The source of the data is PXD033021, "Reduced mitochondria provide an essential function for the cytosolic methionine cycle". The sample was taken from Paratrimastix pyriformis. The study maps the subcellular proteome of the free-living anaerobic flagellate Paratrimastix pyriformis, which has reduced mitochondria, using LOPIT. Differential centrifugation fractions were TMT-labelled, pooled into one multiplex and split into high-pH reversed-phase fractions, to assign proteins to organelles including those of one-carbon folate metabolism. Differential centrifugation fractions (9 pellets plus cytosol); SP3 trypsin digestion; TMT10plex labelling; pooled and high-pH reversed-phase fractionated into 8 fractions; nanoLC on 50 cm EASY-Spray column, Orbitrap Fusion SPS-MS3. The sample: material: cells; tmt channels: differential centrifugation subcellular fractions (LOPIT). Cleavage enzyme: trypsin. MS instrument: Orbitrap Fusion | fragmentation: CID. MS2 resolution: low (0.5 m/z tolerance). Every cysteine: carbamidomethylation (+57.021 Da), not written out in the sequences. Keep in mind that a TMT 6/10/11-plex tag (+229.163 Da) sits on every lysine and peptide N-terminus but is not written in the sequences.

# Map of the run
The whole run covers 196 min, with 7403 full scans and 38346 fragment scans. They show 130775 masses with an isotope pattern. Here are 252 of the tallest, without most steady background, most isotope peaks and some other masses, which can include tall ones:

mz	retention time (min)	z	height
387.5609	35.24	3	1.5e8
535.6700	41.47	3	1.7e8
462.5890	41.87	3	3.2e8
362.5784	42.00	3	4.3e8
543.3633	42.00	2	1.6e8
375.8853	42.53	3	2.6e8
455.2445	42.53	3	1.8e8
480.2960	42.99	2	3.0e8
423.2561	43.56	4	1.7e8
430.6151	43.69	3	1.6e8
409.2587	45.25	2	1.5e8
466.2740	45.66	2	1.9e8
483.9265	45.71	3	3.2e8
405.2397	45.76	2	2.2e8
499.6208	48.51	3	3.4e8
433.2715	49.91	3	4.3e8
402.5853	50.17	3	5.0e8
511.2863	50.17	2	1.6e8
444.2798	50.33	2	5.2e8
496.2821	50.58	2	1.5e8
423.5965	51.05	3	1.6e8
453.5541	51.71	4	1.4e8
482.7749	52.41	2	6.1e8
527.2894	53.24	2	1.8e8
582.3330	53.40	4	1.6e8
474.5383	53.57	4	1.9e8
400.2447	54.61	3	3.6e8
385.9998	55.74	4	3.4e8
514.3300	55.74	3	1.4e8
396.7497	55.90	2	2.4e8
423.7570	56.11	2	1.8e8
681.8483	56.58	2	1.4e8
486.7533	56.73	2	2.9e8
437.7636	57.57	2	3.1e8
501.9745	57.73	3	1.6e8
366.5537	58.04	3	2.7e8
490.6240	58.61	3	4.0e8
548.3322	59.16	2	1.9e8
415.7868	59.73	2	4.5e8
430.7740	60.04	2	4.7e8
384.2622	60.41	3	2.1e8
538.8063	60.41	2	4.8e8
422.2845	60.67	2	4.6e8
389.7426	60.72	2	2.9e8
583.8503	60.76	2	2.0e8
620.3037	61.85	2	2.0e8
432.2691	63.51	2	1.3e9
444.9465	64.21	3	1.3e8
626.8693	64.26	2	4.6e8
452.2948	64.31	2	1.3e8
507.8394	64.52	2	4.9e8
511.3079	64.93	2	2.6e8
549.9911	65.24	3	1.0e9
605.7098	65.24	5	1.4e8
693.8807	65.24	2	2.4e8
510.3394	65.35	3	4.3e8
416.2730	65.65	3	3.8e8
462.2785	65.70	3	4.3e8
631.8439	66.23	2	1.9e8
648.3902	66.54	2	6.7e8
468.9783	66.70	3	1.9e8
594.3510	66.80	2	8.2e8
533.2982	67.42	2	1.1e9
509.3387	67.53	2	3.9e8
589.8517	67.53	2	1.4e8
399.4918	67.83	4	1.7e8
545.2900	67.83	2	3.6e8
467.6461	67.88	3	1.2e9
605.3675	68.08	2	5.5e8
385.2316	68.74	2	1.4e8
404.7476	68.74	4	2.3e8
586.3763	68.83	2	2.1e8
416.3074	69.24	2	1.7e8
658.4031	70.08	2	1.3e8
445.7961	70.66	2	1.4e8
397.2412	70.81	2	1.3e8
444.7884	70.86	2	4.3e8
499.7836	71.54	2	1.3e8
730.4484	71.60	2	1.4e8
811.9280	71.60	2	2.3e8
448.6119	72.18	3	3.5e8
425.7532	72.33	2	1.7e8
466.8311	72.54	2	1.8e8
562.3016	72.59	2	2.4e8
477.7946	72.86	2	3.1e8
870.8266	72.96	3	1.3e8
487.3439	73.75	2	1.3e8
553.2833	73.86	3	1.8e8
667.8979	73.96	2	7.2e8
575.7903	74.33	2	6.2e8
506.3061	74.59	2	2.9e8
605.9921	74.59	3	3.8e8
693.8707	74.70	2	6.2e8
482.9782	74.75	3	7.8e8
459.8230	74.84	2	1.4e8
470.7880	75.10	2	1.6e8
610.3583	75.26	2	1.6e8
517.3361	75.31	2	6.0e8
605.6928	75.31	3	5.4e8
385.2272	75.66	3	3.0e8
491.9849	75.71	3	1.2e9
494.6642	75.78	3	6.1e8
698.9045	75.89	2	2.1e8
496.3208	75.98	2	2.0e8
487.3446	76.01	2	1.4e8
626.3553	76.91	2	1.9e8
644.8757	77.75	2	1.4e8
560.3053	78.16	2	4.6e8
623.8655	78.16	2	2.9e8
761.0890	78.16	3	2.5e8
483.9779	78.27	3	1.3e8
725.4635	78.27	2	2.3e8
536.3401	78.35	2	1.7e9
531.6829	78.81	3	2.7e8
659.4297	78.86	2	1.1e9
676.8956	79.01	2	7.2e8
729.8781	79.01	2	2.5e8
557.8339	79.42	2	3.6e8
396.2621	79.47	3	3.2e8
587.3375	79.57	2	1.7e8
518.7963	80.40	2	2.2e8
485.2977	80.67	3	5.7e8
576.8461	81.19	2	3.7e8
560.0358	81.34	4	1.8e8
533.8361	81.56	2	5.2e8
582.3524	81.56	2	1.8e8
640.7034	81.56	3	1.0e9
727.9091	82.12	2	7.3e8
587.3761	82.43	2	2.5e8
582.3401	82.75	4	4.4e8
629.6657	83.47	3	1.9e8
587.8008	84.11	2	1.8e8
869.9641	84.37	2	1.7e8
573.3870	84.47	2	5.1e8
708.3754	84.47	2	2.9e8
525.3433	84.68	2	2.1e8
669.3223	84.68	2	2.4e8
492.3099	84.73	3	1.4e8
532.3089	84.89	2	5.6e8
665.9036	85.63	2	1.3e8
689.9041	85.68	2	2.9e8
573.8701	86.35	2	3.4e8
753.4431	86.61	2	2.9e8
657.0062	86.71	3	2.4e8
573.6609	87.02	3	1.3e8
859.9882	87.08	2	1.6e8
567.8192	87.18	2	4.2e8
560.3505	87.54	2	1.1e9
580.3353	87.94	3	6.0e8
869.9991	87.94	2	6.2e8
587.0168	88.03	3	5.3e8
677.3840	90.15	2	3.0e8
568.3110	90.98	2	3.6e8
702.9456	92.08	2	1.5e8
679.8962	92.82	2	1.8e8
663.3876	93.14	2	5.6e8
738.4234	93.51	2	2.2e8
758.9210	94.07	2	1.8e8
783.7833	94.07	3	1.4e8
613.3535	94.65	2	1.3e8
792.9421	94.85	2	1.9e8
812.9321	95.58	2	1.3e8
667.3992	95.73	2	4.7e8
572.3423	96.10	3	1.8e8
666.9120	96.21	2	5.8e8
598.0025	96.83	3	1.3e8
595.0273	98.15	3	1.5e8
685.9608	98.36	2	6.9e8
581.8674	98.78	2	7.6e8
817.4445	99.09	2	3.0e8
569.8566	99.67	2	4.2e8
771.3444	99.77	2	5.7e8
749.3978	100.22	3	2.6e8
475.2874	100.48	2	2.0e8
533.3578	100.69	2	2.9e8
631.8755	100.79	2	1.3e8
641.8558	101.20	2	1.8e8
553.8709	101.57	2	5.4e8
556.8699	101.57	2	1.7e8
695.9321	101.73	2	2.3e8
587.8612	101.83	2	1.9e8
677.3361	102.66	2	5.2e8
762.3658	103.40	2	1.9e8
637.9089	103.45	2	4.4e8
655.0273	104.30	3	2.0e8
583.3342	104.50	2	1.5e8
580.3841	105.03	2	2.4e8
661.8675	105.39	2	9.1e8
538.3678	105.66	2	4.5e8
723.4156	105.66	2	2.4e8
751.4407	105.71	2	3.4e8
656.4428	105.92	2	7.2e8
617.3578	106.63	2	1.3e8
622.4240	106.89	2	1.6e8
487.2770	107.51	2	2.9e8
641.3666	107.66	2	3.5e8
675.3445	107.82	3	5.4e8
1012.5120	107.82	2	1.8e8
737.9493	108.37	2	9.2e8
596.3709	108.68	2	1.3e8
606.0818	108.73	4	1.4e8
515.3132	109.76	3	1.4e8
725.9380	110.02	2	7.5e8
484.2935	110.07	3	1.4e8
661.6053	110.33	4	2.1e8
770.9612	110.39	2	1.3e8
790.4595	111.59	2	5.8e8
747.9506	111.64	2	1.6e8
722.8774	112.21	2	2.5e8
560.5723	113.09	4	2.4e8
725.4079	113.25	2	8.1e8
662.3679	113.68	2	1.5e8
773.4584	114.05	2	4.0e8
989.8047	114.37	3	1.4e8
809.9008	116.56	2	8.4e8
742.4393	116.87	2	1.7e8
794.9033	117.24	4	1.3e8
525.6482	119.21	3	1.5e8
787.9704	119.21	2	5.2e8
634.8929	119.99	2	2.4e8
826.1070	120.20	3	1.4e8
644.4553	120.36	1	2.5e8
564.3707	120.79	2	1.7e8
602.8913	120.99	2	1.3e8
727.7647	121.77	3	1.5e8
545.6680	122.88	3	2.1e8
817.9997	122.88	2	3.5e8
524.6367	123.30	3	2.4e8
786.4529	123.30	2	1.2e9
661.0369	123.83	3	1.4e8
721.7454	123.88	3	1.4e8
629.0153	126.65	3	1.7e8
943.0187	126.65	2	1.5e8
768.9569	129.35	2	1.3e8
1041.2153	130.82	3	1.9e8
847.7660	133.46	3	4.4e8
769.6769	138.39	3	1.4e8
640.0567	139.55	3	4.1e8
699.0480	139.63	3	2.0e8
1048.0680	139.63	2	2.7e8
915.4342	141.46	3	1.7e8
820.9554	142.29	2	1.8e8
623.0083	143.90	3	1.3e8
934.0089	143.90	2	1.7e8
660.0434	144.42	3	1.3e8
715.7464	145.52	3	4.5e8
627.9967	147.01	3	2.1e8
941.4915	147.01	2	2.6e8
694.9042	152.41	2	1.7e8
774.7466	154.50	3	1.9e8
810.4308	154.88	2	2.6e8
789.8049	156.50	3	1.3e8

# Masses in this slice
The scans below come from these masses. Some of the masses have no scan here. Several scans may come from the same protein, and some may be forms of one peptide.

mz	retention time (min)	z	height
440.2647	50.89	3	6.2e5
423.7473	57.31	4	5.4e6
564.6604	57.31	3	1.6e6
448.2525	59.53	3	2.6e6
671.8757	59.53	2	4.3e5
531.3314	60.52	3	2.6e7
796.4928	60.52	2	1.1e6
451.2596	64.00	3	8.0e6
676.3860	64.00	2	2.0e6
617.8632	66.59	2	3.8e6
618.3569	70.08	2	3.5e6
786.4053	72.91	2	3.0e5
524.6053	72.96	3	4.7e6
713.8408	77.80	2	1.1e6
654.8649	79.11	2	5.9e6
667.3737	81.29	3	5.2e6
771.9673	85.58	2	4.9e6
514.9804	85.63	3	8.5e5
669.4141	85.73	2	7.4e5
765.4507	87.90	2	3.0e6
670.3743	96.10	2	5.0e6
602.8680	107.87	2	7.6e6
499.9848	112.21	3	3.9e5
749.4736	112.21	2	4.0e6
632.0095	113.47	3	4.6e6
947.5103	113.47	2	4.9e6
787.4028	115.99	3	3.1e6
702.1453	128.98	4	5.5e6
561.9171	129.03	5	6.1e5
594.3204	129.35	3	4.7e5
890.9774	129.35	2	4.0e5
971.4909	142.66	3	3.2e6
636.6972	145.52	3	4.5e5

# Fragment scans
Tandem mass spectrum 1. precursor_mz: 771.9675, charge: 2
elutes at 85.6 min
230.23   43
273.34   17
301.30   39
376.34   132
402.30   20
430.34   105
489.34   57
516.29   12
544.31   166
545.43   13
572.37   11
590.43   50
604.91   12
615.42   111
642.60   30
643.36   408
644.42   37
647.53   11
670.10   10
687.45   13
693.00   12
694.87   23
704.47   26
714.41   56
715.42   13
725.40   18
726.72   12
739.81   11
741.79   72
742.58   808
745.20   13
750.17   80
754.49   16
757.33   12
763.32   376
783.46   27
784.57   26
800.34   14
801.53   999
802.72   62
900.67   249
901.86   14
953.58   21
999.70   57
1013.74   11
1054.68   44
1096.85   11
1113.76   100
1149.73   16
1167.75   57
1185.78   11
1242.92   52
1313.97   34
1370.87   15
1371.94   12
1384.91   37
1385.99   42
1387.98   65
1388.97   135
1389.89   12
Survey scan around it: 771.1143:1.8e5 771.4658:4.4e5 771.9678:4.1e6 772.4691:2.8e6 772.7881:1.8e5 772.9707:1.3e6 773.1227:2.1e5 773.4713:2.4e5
Call: AENVVPNTLK (confidence 0.99)
Source protein: 40S ribosomal protein S10 (PAPYR_6032, A0ABQ8UG20)
Peak identities: y1 at 376.34 | y2 at 489.34 | y3 at 590.43 | y4 at 704.47 | y5 at 801.53 | y6 at 900.67 | y7 at 999.70 | y8 at 1113.76 | y9 at 1242.92 | b1 at 301.30 | b2 at 430.34 | b3 at 544.31 | b4 at 643.36 | b5 at 742.58 | b7 at 953.58 | b8 at 1054.68 | b9 at 1167.75 | y5-H2O at 783.46 | b9-H2O at 1149.73 | a2 at 402.30 | a4 at 615.42 | a5 at 714.41 | precursor-H2O++ at 763.32 | b3 M+1 at 545.43 | b4 M+1 at 644.42 | y5 M+1 at 802.72 | y6 M+1 at 901.86

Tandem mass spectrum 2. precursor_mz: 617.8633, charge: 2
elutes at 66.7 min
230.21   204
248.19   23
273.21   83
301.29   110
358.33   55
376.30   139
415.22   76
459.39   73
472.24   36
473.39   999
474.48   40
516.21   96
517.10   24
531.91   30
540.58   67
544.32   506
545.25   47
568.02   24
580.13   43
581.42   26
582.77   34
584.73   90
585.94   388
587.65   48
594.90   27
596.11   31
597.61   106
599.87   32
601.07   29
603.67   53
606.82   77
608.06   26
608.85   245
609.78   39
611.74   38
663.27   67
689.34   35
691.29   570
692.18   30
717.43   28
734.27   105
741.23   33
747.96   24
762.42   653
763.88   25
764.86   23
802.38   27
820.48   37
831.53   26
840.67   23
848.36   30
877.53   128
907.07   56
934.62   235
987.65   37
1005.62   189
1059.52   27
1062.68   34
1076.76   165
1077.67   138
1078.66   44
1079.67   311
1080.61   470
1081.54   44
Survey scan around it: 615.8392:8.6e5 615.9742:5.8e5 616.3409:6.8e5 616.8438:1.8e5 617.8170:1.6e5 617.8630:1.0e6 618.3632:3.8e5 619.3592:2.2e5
Call: AGGEFAPK (confidence 0.99)
Source protein: 40S ribosomal protein S10 (PAPYR_6032, A0ABQ8UG20)
Peak identities: y1 at 376.30 | y2 at 473.39 | y5 at 820.48 | y6 at 877.53 | y7 at 934.62 | b1 at 301.29 | b3 at 415.22 | b6 at 762.42 | a1 at 273.21 | y3 or b4 at 544.32 | y4 or b5 at 691.29 | precursor-H2O++ at 608.85 | y2 M+1 at 474.48

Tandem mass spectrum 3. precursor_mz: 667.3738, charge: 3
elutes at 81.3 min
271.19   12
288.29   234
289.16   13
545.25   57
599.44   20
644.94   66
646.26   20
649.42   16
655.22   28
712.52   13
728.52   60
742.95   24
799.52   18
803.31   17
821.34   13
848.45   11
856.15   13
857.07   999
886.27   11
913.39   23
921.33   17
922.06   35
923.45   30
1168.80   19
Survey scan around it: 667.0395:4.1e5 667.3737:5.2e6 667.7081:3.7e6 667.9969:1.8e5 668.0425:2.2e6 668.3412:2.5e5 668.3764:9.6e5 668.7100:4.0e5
Call: EADEEQKPVIDLR (confidence 0.99)
Source protein: Ras-related protein Rab-4B (PAPYR_10434, A0ABQ8UA74)
Peak identities: y2 at 288.29 | y6 at 712.52 | y10++ at 728.52 | b3 at 545.25 | b7++ at 644.94 | b9++ at 742.95 | b11++ at 857.07

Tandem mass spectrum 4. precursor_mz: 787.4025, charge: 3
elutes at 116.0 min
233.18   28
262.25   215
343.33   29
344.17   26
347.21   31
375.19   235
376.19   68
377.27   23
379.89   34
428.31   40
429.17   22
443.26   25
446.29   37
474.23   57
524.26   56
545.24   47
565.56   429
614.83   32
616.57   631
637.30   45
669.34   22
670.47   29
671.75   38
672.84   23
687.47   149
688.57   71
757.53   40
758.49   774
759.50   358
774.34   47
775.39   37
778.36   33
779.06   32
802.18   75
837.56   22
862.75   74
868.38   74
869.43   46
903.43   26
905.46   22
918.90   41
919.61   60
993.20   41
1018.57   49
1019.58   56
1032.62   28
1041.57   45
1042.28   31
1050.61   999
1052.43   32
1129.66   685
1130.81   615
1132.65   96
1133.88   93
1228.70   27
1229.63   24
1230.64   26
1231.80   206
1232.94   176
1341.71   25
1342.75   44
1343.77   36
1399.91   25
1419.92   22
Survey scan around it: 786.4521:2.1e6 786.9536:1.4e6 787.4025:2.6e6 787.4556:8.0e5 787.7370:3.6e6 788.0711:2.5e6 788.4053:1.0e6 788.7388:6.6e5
Call: AMLAAAPYNVPEEHIFDSR (confidence 0.99)
Source protein: 6-deoxyerythronolide-B synthase EryA1 (PAPYR_2110, A0ABQ8UUU9)
Peak identities: y2 at 262.25 | y4 at 524.26 | y5 at 637.30 | y6 at 774.34 | y7 at 903.43 | y8 at 1032.62 | y9 at 1129.66 | y9++ at 565.56 | y10 at 1228.70 | y10++ at 614.83 | y11 at 1342.75 | y13++ at 802.18 | b3 at 545.24 | b5 at 687.47 | b6 at 758.49 | b8 at 1018.57 | b9 at 1132.65 | b10 at 1231.80 | b10++ at 616.57 | b5 M+1 at 688.57 | b6 M+1 at 759.50 | y9 M+1 at 1130.81 | y10 M+1 at 1229.63 | b10 M+1 at 1232.94 | y11 M+1 at 1343.77

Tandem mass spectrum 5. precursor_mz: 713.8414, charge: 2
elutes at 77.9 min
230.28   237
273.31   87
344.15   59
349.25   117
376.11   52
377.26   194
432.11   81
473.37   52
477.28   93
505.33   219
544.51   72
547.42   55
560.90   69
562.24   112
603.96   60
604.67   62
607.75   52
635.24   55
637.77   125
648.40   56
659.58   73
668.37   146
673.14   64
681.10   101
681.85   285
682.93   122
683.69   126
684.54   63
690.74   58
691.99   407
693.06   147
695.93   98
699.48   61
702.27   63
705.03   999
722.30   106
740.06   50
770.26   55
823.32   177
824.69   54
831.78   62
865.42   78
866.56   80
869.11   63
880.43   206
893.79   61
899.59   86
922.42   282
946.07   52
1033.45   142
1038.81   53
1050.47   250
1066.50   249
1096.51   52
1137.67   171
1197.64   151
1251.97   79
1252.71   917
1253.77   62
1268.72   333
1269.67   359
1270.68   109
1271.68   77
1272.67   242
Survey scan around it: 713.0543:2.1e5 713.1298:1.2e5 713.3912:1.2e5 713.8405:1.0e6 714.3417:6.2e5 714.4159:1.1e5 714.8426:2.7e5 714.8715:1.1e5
Call: FQGCTGWADR (confidence 0.99)
Source protein: Serine/threonine-protein kinase EDR1 (PAPYR_1625, A0ABQ8UV07)
Peak identities: y4 at 547.42 | y7 at 865.42 | y8 at 922.42 | y9 at 1050.47 | b1 at 377.26 | b2 at 505.33 | b3 at 562.24 | b4 at 722.30 | b5 at 823.32 | b6 at 880.43 | b7 at 1066.50 | b8 at 1137.67 | b9 at 1252.71 | y9-NH3 at 1033.45 | a1 at 349.25 | a2 at 477.28 | precursor-H2O++ at 705.03 | b9 M+1 at 1253.77

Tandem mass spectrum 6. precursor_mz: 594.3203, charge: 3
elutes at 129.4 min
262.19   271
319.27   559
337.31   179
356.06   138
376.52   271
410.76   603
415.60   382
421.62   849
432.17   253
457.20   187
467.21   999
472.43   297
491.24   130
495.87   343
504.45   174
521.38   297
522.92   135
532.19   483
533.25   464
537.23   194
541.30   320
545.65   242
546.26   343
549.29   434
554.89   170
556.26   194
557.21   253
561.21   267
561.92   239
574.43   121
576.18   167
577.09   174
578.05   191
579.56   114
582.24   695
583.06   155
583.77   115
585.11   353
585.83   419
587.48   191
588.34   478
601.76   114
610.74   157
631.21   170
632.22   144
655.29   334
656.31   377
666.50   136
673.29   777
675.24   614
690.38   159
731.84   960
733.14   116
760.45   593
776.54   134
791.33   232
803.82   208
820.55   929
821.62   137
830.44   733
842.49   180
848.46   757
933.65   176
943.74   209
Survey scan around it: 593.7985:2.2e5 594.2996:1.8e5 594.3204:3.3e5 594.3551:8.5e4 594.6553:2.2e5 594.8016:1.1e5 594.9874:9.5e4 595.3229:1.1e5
Call: AMAAVFLGTEELGSR (confidence 0.99)
Source protein: Serine/threonine-protein kinase EDR1 (PAPYR_1625, A0ABQ8UV07)
Peak identities: y2 at 262.19 | y3 at 319.27 | y5 at 561.21 | y6 at 690.38 | y7 at 791.33 | y8 at 848.46 | y10++ at 554.89 | b4 at 574.43 | b6 at 820.55 | b7 at 933.65 | b7++ at 467.21 | b8++ at 495.87 | b12++ at 731.84 | b13++ at 760.45 | y4 or b2 at 432.17 | b11-H2O++ or y13-H2O++ at 666.50 | y13++ or b11++ at 675.24 | precursor-H2O+++ at 588.34 | b6 M+1 at 821.62

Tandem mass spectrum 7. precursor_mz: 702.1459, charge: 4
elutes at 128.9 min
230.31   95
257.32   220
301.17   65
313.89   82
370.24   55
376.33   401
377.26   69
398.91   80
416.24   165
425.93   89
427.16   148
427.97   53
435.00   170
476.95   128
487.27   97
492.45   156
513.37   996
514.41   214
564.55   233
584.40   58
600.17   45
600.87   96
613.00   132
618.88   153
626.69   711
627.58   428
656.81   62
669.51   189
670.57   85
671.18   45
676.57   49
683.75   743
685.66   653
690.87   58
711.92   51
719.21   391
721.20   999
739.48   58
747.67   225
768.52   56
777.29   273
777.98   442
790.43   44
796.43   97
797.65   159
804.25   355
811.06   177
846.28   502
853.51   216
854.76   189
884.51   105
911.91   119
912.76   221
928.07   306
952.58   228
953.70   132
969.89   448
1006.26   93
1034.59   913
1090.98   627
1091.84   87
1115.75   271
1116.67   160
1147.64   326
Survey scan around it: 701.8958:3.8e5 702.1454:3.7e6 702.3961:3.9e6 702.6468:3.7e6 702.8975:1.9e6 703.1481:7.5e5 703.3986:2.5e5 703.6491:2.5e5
Call: ADAPIVGVYHLAGLTDDELIHK (confidence 0.99)
Source protein: 6-deoxyerythronolide-B synthase EryA1 (PAPYR_2110, A0ABQ8UUU9)
Peak identities: y1 at 376.33 | y2 at 513.37 | y2++ at 257.32 | y3++ at 313.89 | y4 at 739.48 | y4++ at 370.24 | y5++ at 435.00 | y6++ at 492.45 | y9++ at 656.81 | y10++ at 685.66 | y11++ at 721.20 | y13++ at 846.28 | y13+++ at 564.55 | y14+++ at 618.88 | y20+++ at 797.65 | b1 at 301.17 | b2 at 416.24 | b3 at 487.27 | b4 at 584.40 | b6 at 796.43 | b6++ at 398.91 | b7 at 853.51 | b8 at 952.58 | b8++ at 476.95 | b9 at 1115.75 | b11++ at 683.75 | b12++ at 719.21 | b13++ at 747.67 | b14++ at 804.25 | b15++ at 854.76 | b16++ at 911.91 | b17++ at 969.89 | b19++ at 1090.98 | b21+++ at 811.06 | y11-H2O++ at 711.92 | y1 M+1 at 377.26 | y2 M+1 at 514.41 | b8 M+1 at 953.70 | b9 M+1 at 1116.67

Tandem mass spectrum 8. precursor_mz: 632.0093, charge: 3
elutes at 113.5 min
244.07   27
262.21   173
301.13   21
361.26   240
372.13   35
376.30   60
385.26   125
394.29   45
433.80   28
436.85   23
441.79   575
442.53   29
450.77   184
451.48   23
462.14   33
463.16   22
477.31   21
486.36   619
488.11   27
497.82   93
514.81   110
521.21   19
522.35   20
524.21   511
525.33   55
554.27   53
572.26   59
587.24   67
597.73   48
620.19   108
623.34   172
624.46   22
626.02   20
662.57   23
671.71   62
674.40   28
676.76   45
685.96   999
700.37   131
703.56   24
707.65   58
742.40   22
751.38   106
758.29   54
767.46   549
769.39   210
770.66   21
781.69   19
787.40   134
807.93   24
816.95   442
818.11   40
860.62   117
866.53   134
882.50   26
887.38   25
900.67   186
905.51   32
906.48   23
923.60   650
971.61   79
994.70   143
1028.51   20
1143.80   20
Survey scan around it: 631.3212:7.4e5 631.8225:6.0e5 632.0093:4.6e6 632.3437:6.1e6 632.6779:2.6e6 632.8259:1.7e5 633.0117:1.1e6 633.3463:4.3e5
Call: EEVLSLAGDQVYVSR (confidence 0.99)
Source protein: 6-deoxyerythronolide-B synthase EryA1 (PAPYR_2110, A0ABQ8UUU9)
Peak identities: y2 at 262.21 | y3 at 361.26 | y4 at 524.21 | y5 at 623.34 | y6 at 751.38 | y6++ at 376.30 | y7 at 866.53 | y7++ at 433.80 | y8 at 923.60 | y9 at 994.70 | y9++ at 497.82 | y10++ at 554.27 | b3 at 587.24 | b4 at 700.37 | b5 at 787.40 | b6 at 900.67 | b6++ at 450.77 | b7 at 971.61 | b7++ at 486.36 | b8 at 1028.51 | b8++ at 514.81 | b9 at 1143.80 | b11++ at 685.96 | b12++ at 767.46 | b13++ at 816.95 | b14++ at 860.62 | y8-H2O at 905.51 | b5-H2O at 769.39 | b6-H2O at 882.50 | y4 M+1 at 525.33 | y5 M+1 at 624.46

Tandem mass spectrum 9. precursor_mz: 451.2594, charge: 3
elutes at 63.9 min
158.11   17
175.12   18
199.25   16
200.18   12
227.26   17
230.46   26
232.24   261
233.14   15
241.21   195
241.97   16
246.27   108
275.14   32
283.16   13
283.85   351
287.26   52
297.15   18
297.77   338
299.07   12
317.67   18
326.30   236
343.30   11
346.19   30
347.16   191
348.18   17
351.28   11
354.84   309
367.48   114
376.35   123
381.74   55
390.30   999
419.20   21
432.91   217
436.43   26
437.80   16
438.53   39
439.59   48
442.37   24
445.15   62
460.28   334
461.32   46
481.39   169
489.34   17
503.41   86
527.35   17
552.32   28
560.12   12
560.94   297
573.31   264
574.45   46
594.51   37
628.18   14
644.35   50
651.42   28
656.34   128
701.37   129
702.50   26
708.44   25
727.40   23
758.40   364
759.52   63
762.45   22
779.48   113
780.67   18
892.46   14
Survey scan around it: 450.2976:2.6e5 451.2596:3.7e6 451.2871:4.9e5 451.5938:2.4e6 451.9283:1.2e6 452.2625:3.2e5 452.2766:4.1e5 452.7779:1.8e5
Call: HNLGGALLDGR (confidence 0.99)
Source protein: 6-deoxyerythronolide-B synthase EryA1 (PAPYR_2110, A0ABQ8UUU9)
Peak identities: y2 at 232.24 | y3 at 347.16 | y4 at 460.28 | y5 at 573.31 | y5++ at 287.26 | y6 at 644.35 | y7 at 701.37 | y8 at 758.40 | y9++ at 436.43 | b2 at 481.39 | b2++ at 241.21 | b3 at 594.51 | b3++ at 297.77 | b4 at 651.42 | b4++ at 326.30 | b5 at 708.44 | b5++ at 354.84 | b6 at 779.48 | b6++ at 390.30 | b8++ at 503.41 | b9++ at 560.94 | b6-NH3 at 762.45 | y4 M+1 at 461.32 | y5 M+1 at 574.45 | y7 M+1 at 702.50 | y8 M+1 at 759.52 | b6 M+1 at 780.67

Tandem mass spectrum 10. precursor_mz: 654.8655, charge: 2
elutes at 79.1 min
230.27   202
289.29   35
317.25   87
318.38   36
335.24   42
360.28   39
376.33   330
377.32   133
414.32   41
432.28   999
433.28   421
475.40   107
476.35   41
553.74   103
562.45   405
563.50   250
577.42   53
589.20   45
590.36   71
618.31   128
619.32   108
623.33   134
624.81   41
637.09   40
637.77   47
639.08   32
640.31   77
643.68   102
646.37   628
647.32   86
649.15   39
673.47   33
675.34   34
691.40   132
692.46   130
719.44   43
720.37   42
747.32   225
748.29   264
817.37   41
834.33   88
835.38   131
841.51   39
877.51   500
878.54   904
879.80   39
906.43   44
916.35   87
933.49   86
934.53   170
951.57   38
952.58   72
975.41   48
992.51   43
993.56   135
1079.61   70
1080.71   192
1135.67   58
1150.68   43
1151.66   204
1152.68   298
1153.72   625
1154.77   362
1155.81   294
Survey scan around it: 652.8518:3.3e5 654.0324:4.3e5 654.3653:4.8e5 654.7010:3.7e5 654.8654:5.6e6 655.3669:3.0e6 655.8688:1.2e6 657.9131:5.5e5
Call: SDWESVK (confidence 0.99)
Source protein: 6-deoxyerythronolide-B synthase EryA1 (PAPYR_2110, A0ABQ8UUU9)
Peak identities: y1 at 376.33 | y2 at 475.40 | y3 at 562.45 | y4 at 691.40 | y5 at 877.51 | y6 at 992.51 | b1 at 317.25 | b2 at 432.28 | b3 at 618.31 | b4 at 747.32 | b5 at 834.33 | b6 at 933.49 | y4-H2O at 673.47 | y6-NH3 at 975.41 | b2-H2O at 414.32 | b5-NH3 at 817.37 | a1 at 289.29 | a3 at 590.36 | a4 at 719.44 | y2 M+1 at 476.35

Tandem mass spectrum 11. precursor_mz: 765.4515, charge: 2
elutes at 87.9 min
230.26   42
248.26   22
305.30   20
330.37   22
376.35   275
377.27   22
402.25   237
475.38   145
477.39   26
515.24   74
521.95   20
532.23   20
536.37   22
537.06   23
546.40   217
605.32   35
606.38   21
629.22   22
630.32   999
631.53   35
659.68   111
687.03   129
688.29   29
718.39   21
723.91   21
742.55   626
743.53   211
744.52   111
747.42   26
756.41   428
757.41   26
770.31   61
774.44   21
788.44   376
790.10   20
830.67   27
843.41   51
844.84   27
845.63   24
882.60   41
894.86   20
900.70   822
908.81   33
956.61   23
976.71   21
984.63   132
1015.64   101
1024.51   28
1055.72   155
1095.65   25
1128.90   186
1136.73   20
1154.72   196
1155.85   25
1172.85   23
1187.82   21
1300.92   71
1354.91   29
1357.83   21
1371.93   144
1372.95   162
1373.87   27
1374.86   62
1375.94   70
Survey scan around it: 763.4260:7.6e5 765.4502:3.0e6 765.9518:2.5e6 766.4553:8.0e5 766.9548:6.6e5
Call: GDLDGTPVAVK (confidence 0.99)
Source protein: Serine/threonine-protein kinase EDR1 (PAPYR_1625, A0ABQ8UV07)
Peak identities: y1 at 376.35 | y2 at 475.38 | y3 at 546.40 | y5 at 742.55 | y7 at 900.70 | y8 at 1015.64 | y9 at 1128.90 | b2 at 402.25 | b3 at 515.24 | b4 at 630.32 | b6 at 788.44 | b8 at 984.63 | b9 at 1055.72 | b10 at 1154.72 | y7-H2O at 882.60 | b10-H2O at 1136.73 | a8 at 956.61 | precursor-H2O++ at 756.41 | y1 M+1 at 377.27 | y5 M+1 at 743.53 | b10 M+1 at 1155.85

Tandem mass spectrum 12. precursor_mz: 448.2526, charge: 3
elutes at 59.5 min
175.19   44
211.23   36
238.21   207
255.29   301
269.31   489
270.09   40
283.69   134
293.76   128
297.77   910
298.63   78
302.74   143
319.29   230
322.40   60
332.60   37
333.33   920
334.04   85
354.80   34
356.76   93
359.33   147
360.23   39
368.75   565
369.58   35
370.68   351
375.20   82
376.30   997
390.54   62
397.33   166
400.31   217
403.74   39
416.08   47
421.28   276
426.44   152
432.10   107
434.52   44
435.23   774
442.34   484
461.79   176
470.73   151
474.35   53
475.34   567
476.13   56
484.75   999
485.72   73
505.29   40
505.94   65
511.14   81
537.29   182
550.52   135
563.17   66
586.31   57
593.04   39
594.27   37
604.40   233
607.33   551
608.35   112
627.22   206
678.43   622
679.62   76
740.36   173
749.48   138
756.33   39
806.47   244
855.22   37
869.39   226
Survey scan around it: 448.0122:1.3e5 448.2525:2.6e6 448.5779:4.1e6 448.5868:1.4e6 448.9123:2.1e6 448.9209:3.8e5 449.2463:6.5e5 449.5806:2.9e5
Call: IGHGAAGEVFR (confidence 0.99)
Source protein: Serine/threonine-protein kinase EDR1 (PAPYR_1625, A0ABQ8UV07)
Peak identities: y1 at 175.19 | y3 at 421.28 | y3++ at 211.23 | y5 at 607.33 | y6 at 678.43 | y7 at 749.48 | y7++ at 375.20 | y8 at 806.47 | y8++ at 403.74 | b2 at 400.31 | b3 at 537.29 | b3++ at 269.31 | b4++ at 297.77 | b5++ at 333.33 | b6++ at 368.75 | b7++ at 397.33 | b8++ at 461.79 | precursor-H2O+++ at 442.34 | y5 M+1 at 608.35 | y6 M+1 at 679.62

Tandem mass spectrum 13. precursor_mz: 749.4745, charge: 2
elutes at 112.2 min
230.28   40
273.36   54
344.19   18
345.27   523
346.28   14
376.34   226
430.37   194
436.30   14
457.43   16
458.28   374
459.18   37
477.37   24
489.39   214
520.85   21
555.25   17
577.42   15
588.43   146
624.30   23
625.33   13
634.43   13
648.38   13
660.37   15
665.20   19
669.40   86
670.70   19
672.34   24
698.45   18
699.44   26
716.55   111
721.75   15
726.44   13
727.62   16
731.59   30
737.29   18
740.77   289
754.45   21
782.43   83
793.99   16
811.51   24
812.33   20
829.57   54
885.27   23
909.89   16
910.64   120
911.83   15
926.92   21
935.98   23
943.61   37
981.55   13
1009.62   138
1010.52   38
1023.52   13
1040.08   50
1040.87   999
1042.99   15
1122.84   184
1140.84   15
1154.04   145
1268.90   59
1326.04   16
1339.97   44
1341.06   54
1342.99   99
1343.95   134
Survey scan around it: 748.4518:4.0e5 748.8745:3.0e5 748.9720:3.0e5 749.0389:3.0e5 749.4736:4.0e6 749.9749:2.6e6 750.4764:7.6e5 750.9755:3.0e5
Call: DIPNLQVIK (confidence 0.99)
Source protein: 40S ribosomal protein S10 (PAPYR_6032, A0ABQ8UG20)
Peak identities: y1 at 376.34 | y2 at 489.39 | y3 at 588.43 | y4 at 716.55 | y5 at 829.57 | y6 at 943.61 | y7 at 1040.87 | y7++ at 520.85 | b1 at 345.27 | b2 at 458.28 | b4 at 669.40 | b5 at 782.43 | b6 at 910.64 | b7 at 1009.62 | b8 at 1122.84 | y4-NH3 at 699.44 | y5-H2O at 811.51 | a2 at 430.37 | a5 at 754.45 | precursor-H2O++ at 740.77 | b2 M+1 at 459.18 | b6 M+1 at 911.83 | b7 M+1 at 1010.52

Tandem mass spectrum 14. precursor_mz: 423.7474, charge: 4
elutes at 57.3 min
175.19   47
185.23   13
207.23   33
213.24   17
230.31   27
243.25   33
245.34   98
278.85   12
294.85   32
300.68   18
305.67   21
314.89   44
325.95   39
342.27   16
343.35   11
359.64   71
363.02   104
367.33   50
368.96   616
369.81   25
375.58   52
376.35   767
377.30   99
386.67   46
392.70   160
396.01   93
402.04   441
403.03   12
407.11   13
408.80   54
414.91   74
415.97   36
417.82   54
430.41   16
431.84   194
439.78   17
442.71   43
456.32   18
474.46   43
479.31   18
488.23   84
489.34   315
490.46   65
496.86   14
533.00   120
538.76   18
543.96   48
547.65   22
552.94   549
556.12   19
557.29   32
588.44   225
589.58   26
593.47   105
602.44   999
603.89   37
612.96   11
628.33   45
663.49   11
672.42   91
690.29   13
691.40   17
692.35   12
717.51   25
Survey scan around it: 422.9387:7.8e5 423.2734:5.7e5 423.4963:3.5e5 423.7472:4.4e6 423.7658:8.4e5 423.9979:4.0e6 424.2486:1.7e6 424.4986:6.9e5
Call: HTCPHIEVIK (confidence 0.99)
Source protein: 6-deoxyerythronolide-B synthase EryA1 (PAPYR_2110, A0ABQ8UUU9)
Peak identities: y1 at 376.35 | y2 at 489.34 | y2++ at 245.34 | y3 at 588.44 | y4 at 717.51 | y7++ at 533.00 | b1 at 367.33 | b3 at 628.33 | b5++ at 431.84 | b6++ at 488.23 | b7++ at 552.94 | b7+++ at 368.96 | b8++ at 602.44 | b8+++ at 402.04 | b8-H2O++ at 593.47 | b4++ or b7-H2O+++ at 363.02 | y1 M+1 at 377.30 | y2 M+1 at 490.46 | y3 M+1 at 589.58

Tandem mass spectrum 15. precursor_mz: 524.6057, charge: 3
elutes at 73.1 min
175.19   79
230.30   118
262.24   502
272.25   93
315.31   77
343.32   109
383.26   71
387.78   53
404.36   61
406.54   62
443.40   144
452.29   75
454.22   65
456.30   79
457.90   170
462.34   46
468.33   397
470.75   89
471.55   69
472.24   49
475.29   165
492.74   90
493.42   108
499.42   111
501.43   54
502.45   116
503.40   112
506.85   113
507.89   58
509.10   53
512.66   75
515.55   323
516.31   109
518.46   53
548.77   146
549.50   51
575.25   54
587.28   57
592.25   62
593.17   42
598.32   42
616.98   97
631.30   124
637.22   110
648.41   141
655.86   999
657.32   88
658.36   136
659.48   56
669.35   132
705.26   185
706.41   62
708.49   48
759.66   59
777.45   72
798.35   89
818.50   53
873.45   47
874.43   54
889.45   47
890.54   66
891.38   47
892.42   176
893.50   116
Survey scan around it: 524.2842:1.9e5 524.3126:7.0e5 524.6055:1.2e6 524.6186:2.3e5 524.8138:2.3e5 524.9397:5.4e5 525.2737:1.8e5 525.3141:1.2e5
Relative to scan 4, the neutral mass is about 788.39 Da lighter. Recurring here: scan 4's y2 and y5. Shifted by that mass: scan 4's b10 to 443.40 (b2 here).
Call: NVPEEHIFDSR (confidence 0.99)
Source protein: 6-deoxyerythronolide-B synthase EryA1 (PAPYR_2110, A0ABQ8UUU9)
Peak identities: y1 at 175.19 | y2 at 262.24 | y5 at 637.22 | y6++ at 387.78 | y7++ at 452.29 | b2 at 443.40 | b4 at 669.35 | b5 at 798.35 | b6++ at 468.33 | b8++ at 598.32 | b9++ at 655.86

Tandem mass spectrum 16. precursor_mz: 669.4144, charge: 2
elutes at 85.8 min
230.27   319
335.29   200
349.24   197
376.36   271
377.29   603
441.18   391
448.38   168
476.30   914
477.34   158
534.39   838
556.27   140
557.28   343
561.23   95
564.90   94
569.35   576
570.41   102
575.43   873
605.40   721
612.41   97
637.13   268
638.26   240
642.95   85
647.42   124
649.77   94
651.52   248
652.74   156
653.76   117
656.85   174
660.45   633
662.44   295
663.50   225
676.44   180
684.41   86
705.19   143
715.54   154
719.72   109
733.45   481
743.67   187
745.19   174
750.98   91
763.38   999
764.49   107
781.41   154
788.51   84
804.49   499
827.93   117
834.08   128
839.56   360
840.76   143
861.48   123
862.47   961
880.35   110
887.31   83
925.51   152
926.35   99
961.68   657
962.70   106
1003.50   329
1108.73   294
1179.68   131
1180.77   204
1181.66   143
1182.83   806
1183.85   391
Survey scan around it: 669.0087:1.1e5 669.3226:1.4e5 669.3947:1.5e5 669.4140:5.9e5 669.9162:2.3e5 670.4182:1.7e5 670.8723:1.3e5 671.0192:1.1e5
Call: FVVSAAGTK (confidence 0.99)
Source protein: MAGE family (PAPYR_8000, A0ABQ8UGZ9)
Peak identities: y1 at 376.36 | y2 at 477.34 | y3 at 534.39 | y4 at 605.40 | y5 at 676.44 | y6 at 763.38 | y7 at 862.47 | y8 at 961.68 | b1 at 377.29 | b2 at 476.30 | b3 at 575.43 | b4 at 662.44 | b5 at 733.45 | b6 at 804.49 | b7 at 861.48 | b5-H2O at 715.54 | a1 at 349.24 | a2 at 448.38 | precursor-H2O++ at 660.45 | y6 M+1 at 764.49 | y8 M+1 at 962.70

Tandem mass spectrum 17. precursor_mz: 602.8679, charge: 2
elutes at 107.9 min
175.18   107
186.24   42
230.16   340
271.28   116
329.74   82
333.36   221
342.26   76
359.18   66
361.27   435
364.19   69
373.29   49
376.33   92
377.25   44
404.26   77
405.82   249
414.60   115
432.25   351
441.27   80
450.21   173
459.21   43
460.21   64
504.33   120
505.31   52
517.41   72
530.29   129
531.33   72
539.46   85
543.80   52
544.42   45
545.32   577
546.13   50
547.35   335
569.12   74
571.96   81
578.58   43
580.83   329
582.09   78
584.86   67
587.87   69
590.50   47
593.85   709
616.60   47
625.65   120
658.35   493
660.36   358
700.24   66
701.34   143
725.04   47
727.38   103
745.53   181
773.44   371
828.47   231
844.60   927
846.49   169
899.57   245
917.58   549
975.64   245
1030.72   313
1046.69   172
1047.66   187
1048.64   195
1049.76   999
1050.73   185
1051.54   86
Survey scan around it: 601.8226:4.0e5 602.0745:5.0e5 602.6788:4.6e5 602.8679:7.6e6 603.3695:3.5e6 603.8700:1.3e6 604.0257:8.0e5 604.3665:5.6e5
Call: MALISTALR (confidence 0.99)
Source protein: 6-deoxyerythronolide-B synthase EryA1 (PAPYR_2110, A0ABQ8UUU9)
Peak identities: y1 at 175.18 | y3 at 359.18 | y4 at 460.21 | y5 at 547.35 | y6 at 660.36 | y7 at 773.44 | y8 at 844.60 | b1 at 361.27 | b2 at 432.25 | b3 at 545.32 | b4 at 658.35 | b5 at 745.53 | b6 at 846.49 | b7 at 917.58 | b8 at 1030.72 | y2-NH3 at 271.28 | y3-NH3 at 342.26 | y5-NH3 at 530.29 | b5-H2O at 727.38 | b6-H2O at 828.47 | b7-H2O at 899.57 | a1 at 333.36 | a2 at 404.26 | a3 at 517.41 | precursor-H2O++ at 593.85 | b3 M+1 at 546.13

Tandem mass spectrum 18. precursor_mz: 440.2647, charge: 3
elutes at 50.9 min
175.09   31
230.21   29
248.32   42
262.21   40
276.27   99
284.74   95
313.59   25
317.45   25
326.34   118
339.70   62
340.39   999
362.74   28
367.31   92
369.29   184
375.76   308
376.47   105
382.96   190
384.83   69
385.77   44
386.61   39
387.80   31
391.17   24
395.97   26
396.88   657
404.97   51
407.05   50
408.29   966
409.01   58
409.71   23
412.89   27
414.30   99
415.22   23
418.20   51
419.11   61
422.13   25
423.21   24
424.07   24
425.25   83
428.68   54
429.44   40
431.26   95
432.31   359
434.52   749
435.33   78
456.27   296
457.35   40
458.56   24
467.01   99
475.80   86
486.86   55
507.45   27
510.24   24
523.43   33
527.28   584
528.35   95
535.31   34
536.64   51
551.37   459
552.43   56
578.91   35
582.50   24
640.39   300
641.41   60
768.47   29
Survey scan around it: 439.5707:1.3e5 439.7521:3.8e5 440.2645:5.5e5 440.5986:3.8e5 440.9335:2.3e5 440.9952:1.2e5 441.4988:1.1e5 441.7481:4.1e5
Call: AIHQLASPPR (confidence 0.99)
Source protein: 6-deoxyerythronolide-B synthase EryA1 (PAPYR_2110, A0ABQ8UUU9)
Peak identities: y1 at 175.09 | y3 at 369.29 | y4 at 456.27 | y5 at 527.28 | y6 at 640.39 | y7 at 768.47 | y7++ at 384.83 | b2 at 414.30 | b3 at 551.37 | b3++ at 276.27 | b5++ at 396.88 | b6++ at 432.31 | b7++ at 475.80 | y7-H2O++ at 375.76 | b7-H2O++ at 467.01 | a3 at 523.43 | b4++ or y9+++ at 340.39 | precursor-H2O+++ at 434.52 | b2 M+1 at 415.22 | y4 M+1 at 457.35 | y5 M+1 at 528.35 | b3 M+1 at 552.43 | y6 M+1 at 641.41

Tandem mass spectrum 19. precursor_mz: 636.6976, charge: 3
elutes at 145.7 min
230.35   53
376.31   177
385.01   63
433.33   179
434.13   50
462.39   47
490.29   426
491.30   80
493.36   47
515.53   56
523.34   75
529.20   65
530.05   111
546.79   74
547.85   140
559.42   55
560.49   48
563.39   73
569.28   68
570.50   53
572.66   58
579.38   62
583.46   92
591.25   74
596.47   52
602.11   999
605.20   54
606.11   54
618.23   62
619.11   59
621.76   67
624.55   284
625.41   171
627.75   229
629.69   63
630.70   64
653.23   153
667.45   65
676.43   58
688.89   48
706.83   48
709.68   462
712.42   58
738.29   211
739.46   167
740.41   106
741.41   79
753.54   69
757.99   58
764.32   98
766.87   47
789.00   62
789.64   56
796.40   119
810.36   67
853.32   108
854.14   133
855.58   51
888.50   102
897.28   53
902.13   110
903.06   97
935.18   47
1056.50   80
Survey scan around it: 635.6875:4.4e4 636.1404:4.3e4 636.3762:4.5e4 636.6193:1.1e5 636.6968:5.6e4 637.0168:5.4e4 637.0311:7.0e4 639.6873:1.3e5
Call: SNFWPSPIFLGGK (confidence 0.99)
Source protein: 6-deoxyerythronolide-B synthase EryA1 (PAPYR_2110, A0ABQ8UUU9)
Peak identities: y1 at 376.31 | y2 at 433.33 | y3 at 490.29 | y12++ at 796.40 | b4 at 764.32 | b7++ at 523.34 | b9++ at 653.23 | b10++ at 709.68 | b11++ at 738.29 | b12++ at 766.87 | y2 M+1 at 434.13 | y3 M+1 at 491.30

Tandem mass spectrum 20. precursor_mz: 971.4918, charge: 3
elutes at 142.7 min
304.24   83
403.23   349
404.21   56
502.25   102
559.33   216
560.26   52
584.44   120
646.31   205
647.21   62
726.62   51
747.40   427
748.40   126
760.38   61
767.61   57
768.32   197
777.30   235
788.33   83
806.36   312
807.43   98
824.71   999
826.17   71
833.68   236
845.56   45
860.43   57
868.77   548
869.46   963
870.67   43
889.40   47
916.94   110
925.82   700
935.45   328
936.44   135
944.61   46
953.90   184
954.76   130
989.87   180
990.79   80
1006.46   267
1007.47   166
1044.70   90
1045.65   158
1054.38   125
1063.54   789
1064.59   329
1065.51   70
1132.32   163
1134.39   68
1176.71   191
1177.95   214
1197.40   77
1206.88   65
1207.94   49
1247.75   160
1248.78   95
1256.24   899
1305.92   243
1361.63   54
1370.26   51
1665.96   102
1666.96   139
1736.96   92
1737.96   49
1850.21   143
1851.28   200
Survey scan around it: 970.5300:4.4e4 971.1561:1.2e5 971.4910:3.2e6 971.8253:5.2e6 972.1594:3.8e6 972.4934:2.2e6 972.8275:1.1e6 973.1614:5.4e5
Call: ALGLYPAEYDETLALGAECSGVVER (confidence 0.99)
Source protein: 6-deoxyerythronolide-B synthase EryA1 (PAPYR_2110, A0ABQ8UUU9)
Peak identities: y2 at 304.24 | y3 at 403.23 | y4 at 502.25 | y5 at 559.33 | y6 at 646.31 | y7 at 806.36 | y8 at 935.45 | y9 at 1006.46 | y10 at 1063.54 | y11 at 1176.71 | y12 at 1247.75 | b4 at 584.44 | b5 at 747.40 | b8 at 1044.70 | b12++ at 777.30 | b13 at 1665.96 | b13++ at 833.68 | b14 at 1736.96 | b14++ at 868.77 | b15++ at 925.82 | b16++ at 953.90 | b17++ at 989.87 | b18++ at 1054.38 | b19++ at 1134.39 | b20++ at 1177.95 | y7-H2O at 788.33 | b13-H2O++ at 824.71 | b15-H2O++ or b15-NH3++ at 916.94 | y3 M+1 at 404.21 | y5 M+1 at 560.26 | y6 M+1 at 647.21 | b5 M+1 at 748.40 | y7 M+1 at 807.43 | y8 M+1 at 936.44 | y9 M+1 at 1007.47 | y10 M+1 at 1064.59 | y12 M+1 at 1248.78 | b14 M+1 at 1737.96

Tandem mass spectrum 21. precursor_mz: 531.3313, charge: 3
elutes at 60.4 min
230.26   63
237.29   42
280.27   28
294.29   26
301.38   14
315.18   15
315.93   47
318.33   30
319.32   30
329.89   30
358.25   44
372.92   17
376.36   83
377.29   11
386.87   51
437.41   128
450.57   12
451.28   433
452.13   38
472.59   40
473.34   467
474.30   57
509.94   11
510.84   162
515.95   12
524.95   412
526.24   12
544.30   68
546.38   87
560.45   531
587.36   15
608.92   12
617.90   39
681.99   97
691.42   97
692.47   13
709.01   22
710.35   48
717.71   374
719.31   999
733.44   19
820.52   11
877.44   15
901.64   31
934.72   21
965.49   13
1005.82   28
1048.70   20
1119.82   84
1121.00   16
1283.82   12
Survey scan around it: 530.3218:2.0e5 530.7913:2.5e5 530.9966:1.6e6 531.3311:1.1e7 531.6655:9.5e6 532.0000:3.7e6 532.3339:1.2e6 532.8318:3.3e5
Relative to scan 2, the neutral mass is about 357.26 Da heavier. The peaks in common include that scan's y1, y2, y5 and y7. Shifted by that mass: scan 2's b6 to 1119.82 (b7 here).
Call: KAGGEFAPK (confidence 0.99)
Source protein: 40S ribosomal protein S10 (PAPYR_6032, A0ABQ8UG20)
Peak identities: y1 at 376.36 | y2 at 473.34 | y2++ at 237.29 | y3 at 544.30 | y4 at 691.42 | y5 at 820.52 | y7 at 934.72 | b1++ at 294.29 | b2++ at 329.89 | b4++ at 386.87 | b5 at 901.64 | b5++ at 451.28 | b6 at 1048.70 | b6++ at 524.95 | b7 at 1119.82 | b7++ at 560.45 | y1 M+1 at 377.29 | y2 M+1 at 474.30 | y4 M+1 at 692.47 | b7 M+1 at 1121.00

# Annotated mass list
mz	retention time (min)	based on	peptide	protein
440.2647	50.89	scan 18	AIHQLASPPR	6-deoxyerythronolide-B synthase EryA1 (A0ABQ8UUU9)
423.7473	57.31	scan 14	HTCPHIEVIK	6-deoxyerythronolide-B synthase EryA1 (A0ABQ8UUU9)
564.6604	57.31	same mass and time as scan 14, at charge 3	HTCPHIEVIK	6-deoxyerythronolide-B synthase EryA1 (A0ABQ8UUU9)
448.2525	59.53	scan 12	IGHGAAGEVFR	Serine/threonine-protein kinase EDR1 (A0ABQ8UV07)
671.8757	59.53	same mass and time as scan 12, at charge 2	IGHGAAGEVFR	Serine/threonine-protein kinase EDR1 (A0ABQ8UV07)
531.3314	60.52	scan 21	KAGGEFAPK	40S ribosomal protein S10 (A0ABQ8UG20)
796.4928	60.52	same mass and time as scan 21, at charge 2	KAGGEFAPK	40S ribosomal protein S10 (A0ABQ8UG20)
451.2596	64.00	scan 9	HNLGGALLDGR	6-deoxyerythronolide-B synthase EryA1 (A0ABQ8UUU9)
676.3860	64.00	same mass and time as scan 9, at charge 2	HNLGGALLDGR	6-deoxyerythronolide-B synthase EryA1 (A0ABQ8UUU9)
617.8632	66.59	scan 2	AGGEFAPK	40S ribosomal protein S10 (A0ABQ8UG20)
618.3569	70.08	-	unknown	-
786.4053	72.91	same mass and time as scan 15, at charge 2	NVPEEHIFDSR	6-deoxyerythronolide-B synthase EryA1 (A0ABQ8UUU9)
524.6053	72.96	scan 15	NVPEEHIFDSR	6-deoxyerythronolide-B synthase EryA1 (A0ABQ8UUU9)
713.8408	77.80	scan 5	FQGCTGWADR	Serine/threonine-protein kinase EDR1 (A0ABQ8UV07)
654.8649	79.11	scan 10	SDWESVK	6-deoxyerythronolide-B synthase EryA1 (A0ABQ8UUU9)
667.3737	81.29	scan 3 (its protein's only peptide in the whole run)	EADEEQKPVIDLR	Ras-related protein Rab-4B (A0ABQ8UA74) (rests on one peptide)
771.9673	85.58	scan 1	AENVVPNTLK	40S ribosomal protein S10 (A0ABQ8UG20)
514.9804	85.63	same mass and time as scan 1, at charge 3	AENVVPNTLK	40S ribosomal protein S10 (A0ABQ8UG20)
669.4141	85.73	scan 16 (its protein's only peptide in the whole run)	FVVSAAGTK	MAGE family (A0ABQ8UGZ9) (rests on one peptide)
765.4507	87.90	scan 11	GDLDGTPVAVK	Serine/threonine-protein kinase EDR1 (A0ABQ8UV07)
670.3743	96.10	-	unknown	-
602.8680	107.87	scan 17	MALISTALR	6-deoxyerythronolide-B synthase EryA1 (A0ABQ8UUU9)
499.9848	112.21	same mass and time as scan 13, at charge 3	DIPNLQVIK	40S ribosomal protein S10 (A0ABQ8UG20)
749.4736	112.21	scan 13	DIPNLQVIK	40S ribosomal protein S10 (A0ABQ8UG20)
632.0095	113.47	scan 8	EEVLSLAGDQVYVSR	6-deoxyerythronolide-B synthase EryA1 (A0ABQ8UUU9)
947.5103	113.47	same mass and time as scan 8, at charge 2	EEVLSLAGDQVYVSR	6-deoxyerythronolide-B synthase EryA1 (A0ABQ8UUU9)
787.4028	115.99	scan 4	AMLAAAPYNVPEEHIFDSR	6-deoxyerythronolide-B synthase EryA1 (A0ABQ8UUU9)
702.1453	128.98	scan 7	ADAPIVGVYHLAGLTDDELIHK	6-deoxyerythronolide-B synthase EryA1 (A0ABQ8UUU9)
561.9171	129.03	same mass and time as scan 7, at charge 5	ADAPIVGVYHLAGLTDDELIHK	6-deoxyerythronolide-B synthase EryA1 (A0ABQ8UUU9)
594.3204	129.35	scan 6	AMAAVFLGTEELGSR	Serine/threonine-protein kinase EDR1 (A0ABQ8UV07)
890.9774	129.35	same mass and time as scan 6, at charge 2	AMAAVFLGTEELGSR	Serine/threonine-protein kinase EDR1 (A0ABQ8UV07)
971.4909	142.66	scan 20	ALGLYPAEYDETLALGAECSGVVER	6-deoxyerythronolide-B synthase EryA1 (A0ABQ8UUU9)
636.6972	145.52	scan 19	SNFWPSPIFLGGK	6-deoxyerythronolide-B synthase EryA1 (A0ABQ8UUU9)

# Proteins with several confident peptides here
- Scans 1, 2, 13 and 21: 4 peptides of 40S ribosomal protein S10 (PAPYR_6032, A0ABQ8UG20). These scans cover residues 107-115, 154-163 and 197-205 of its 221 residues.
- Scans 4, 7, 8, 9, 10, 14, 15, 17, 18, 19 and 20: 11 peptides of 6-deoxyerythronolide-B synthase EryA1 (PAPYR_2110, A0ABQ8UUU9). These scans cover residues 3896-3905, 4015-4029, 4101-4125, 4231-4249, 4466-4475, 4493-4514, 4707-4715, 5102-5112, 6084-6096 and 6140-6146 of its 6229 residues.
- Scans 5, 6, 11 and 12: 4 peptides of Serine/threonine-protein kinase EDR1 (PAPYR_1625, A0ABQ8UV07). These scans cover residues 132-141, 965-979 and 1260-1281 of its 1587 residues.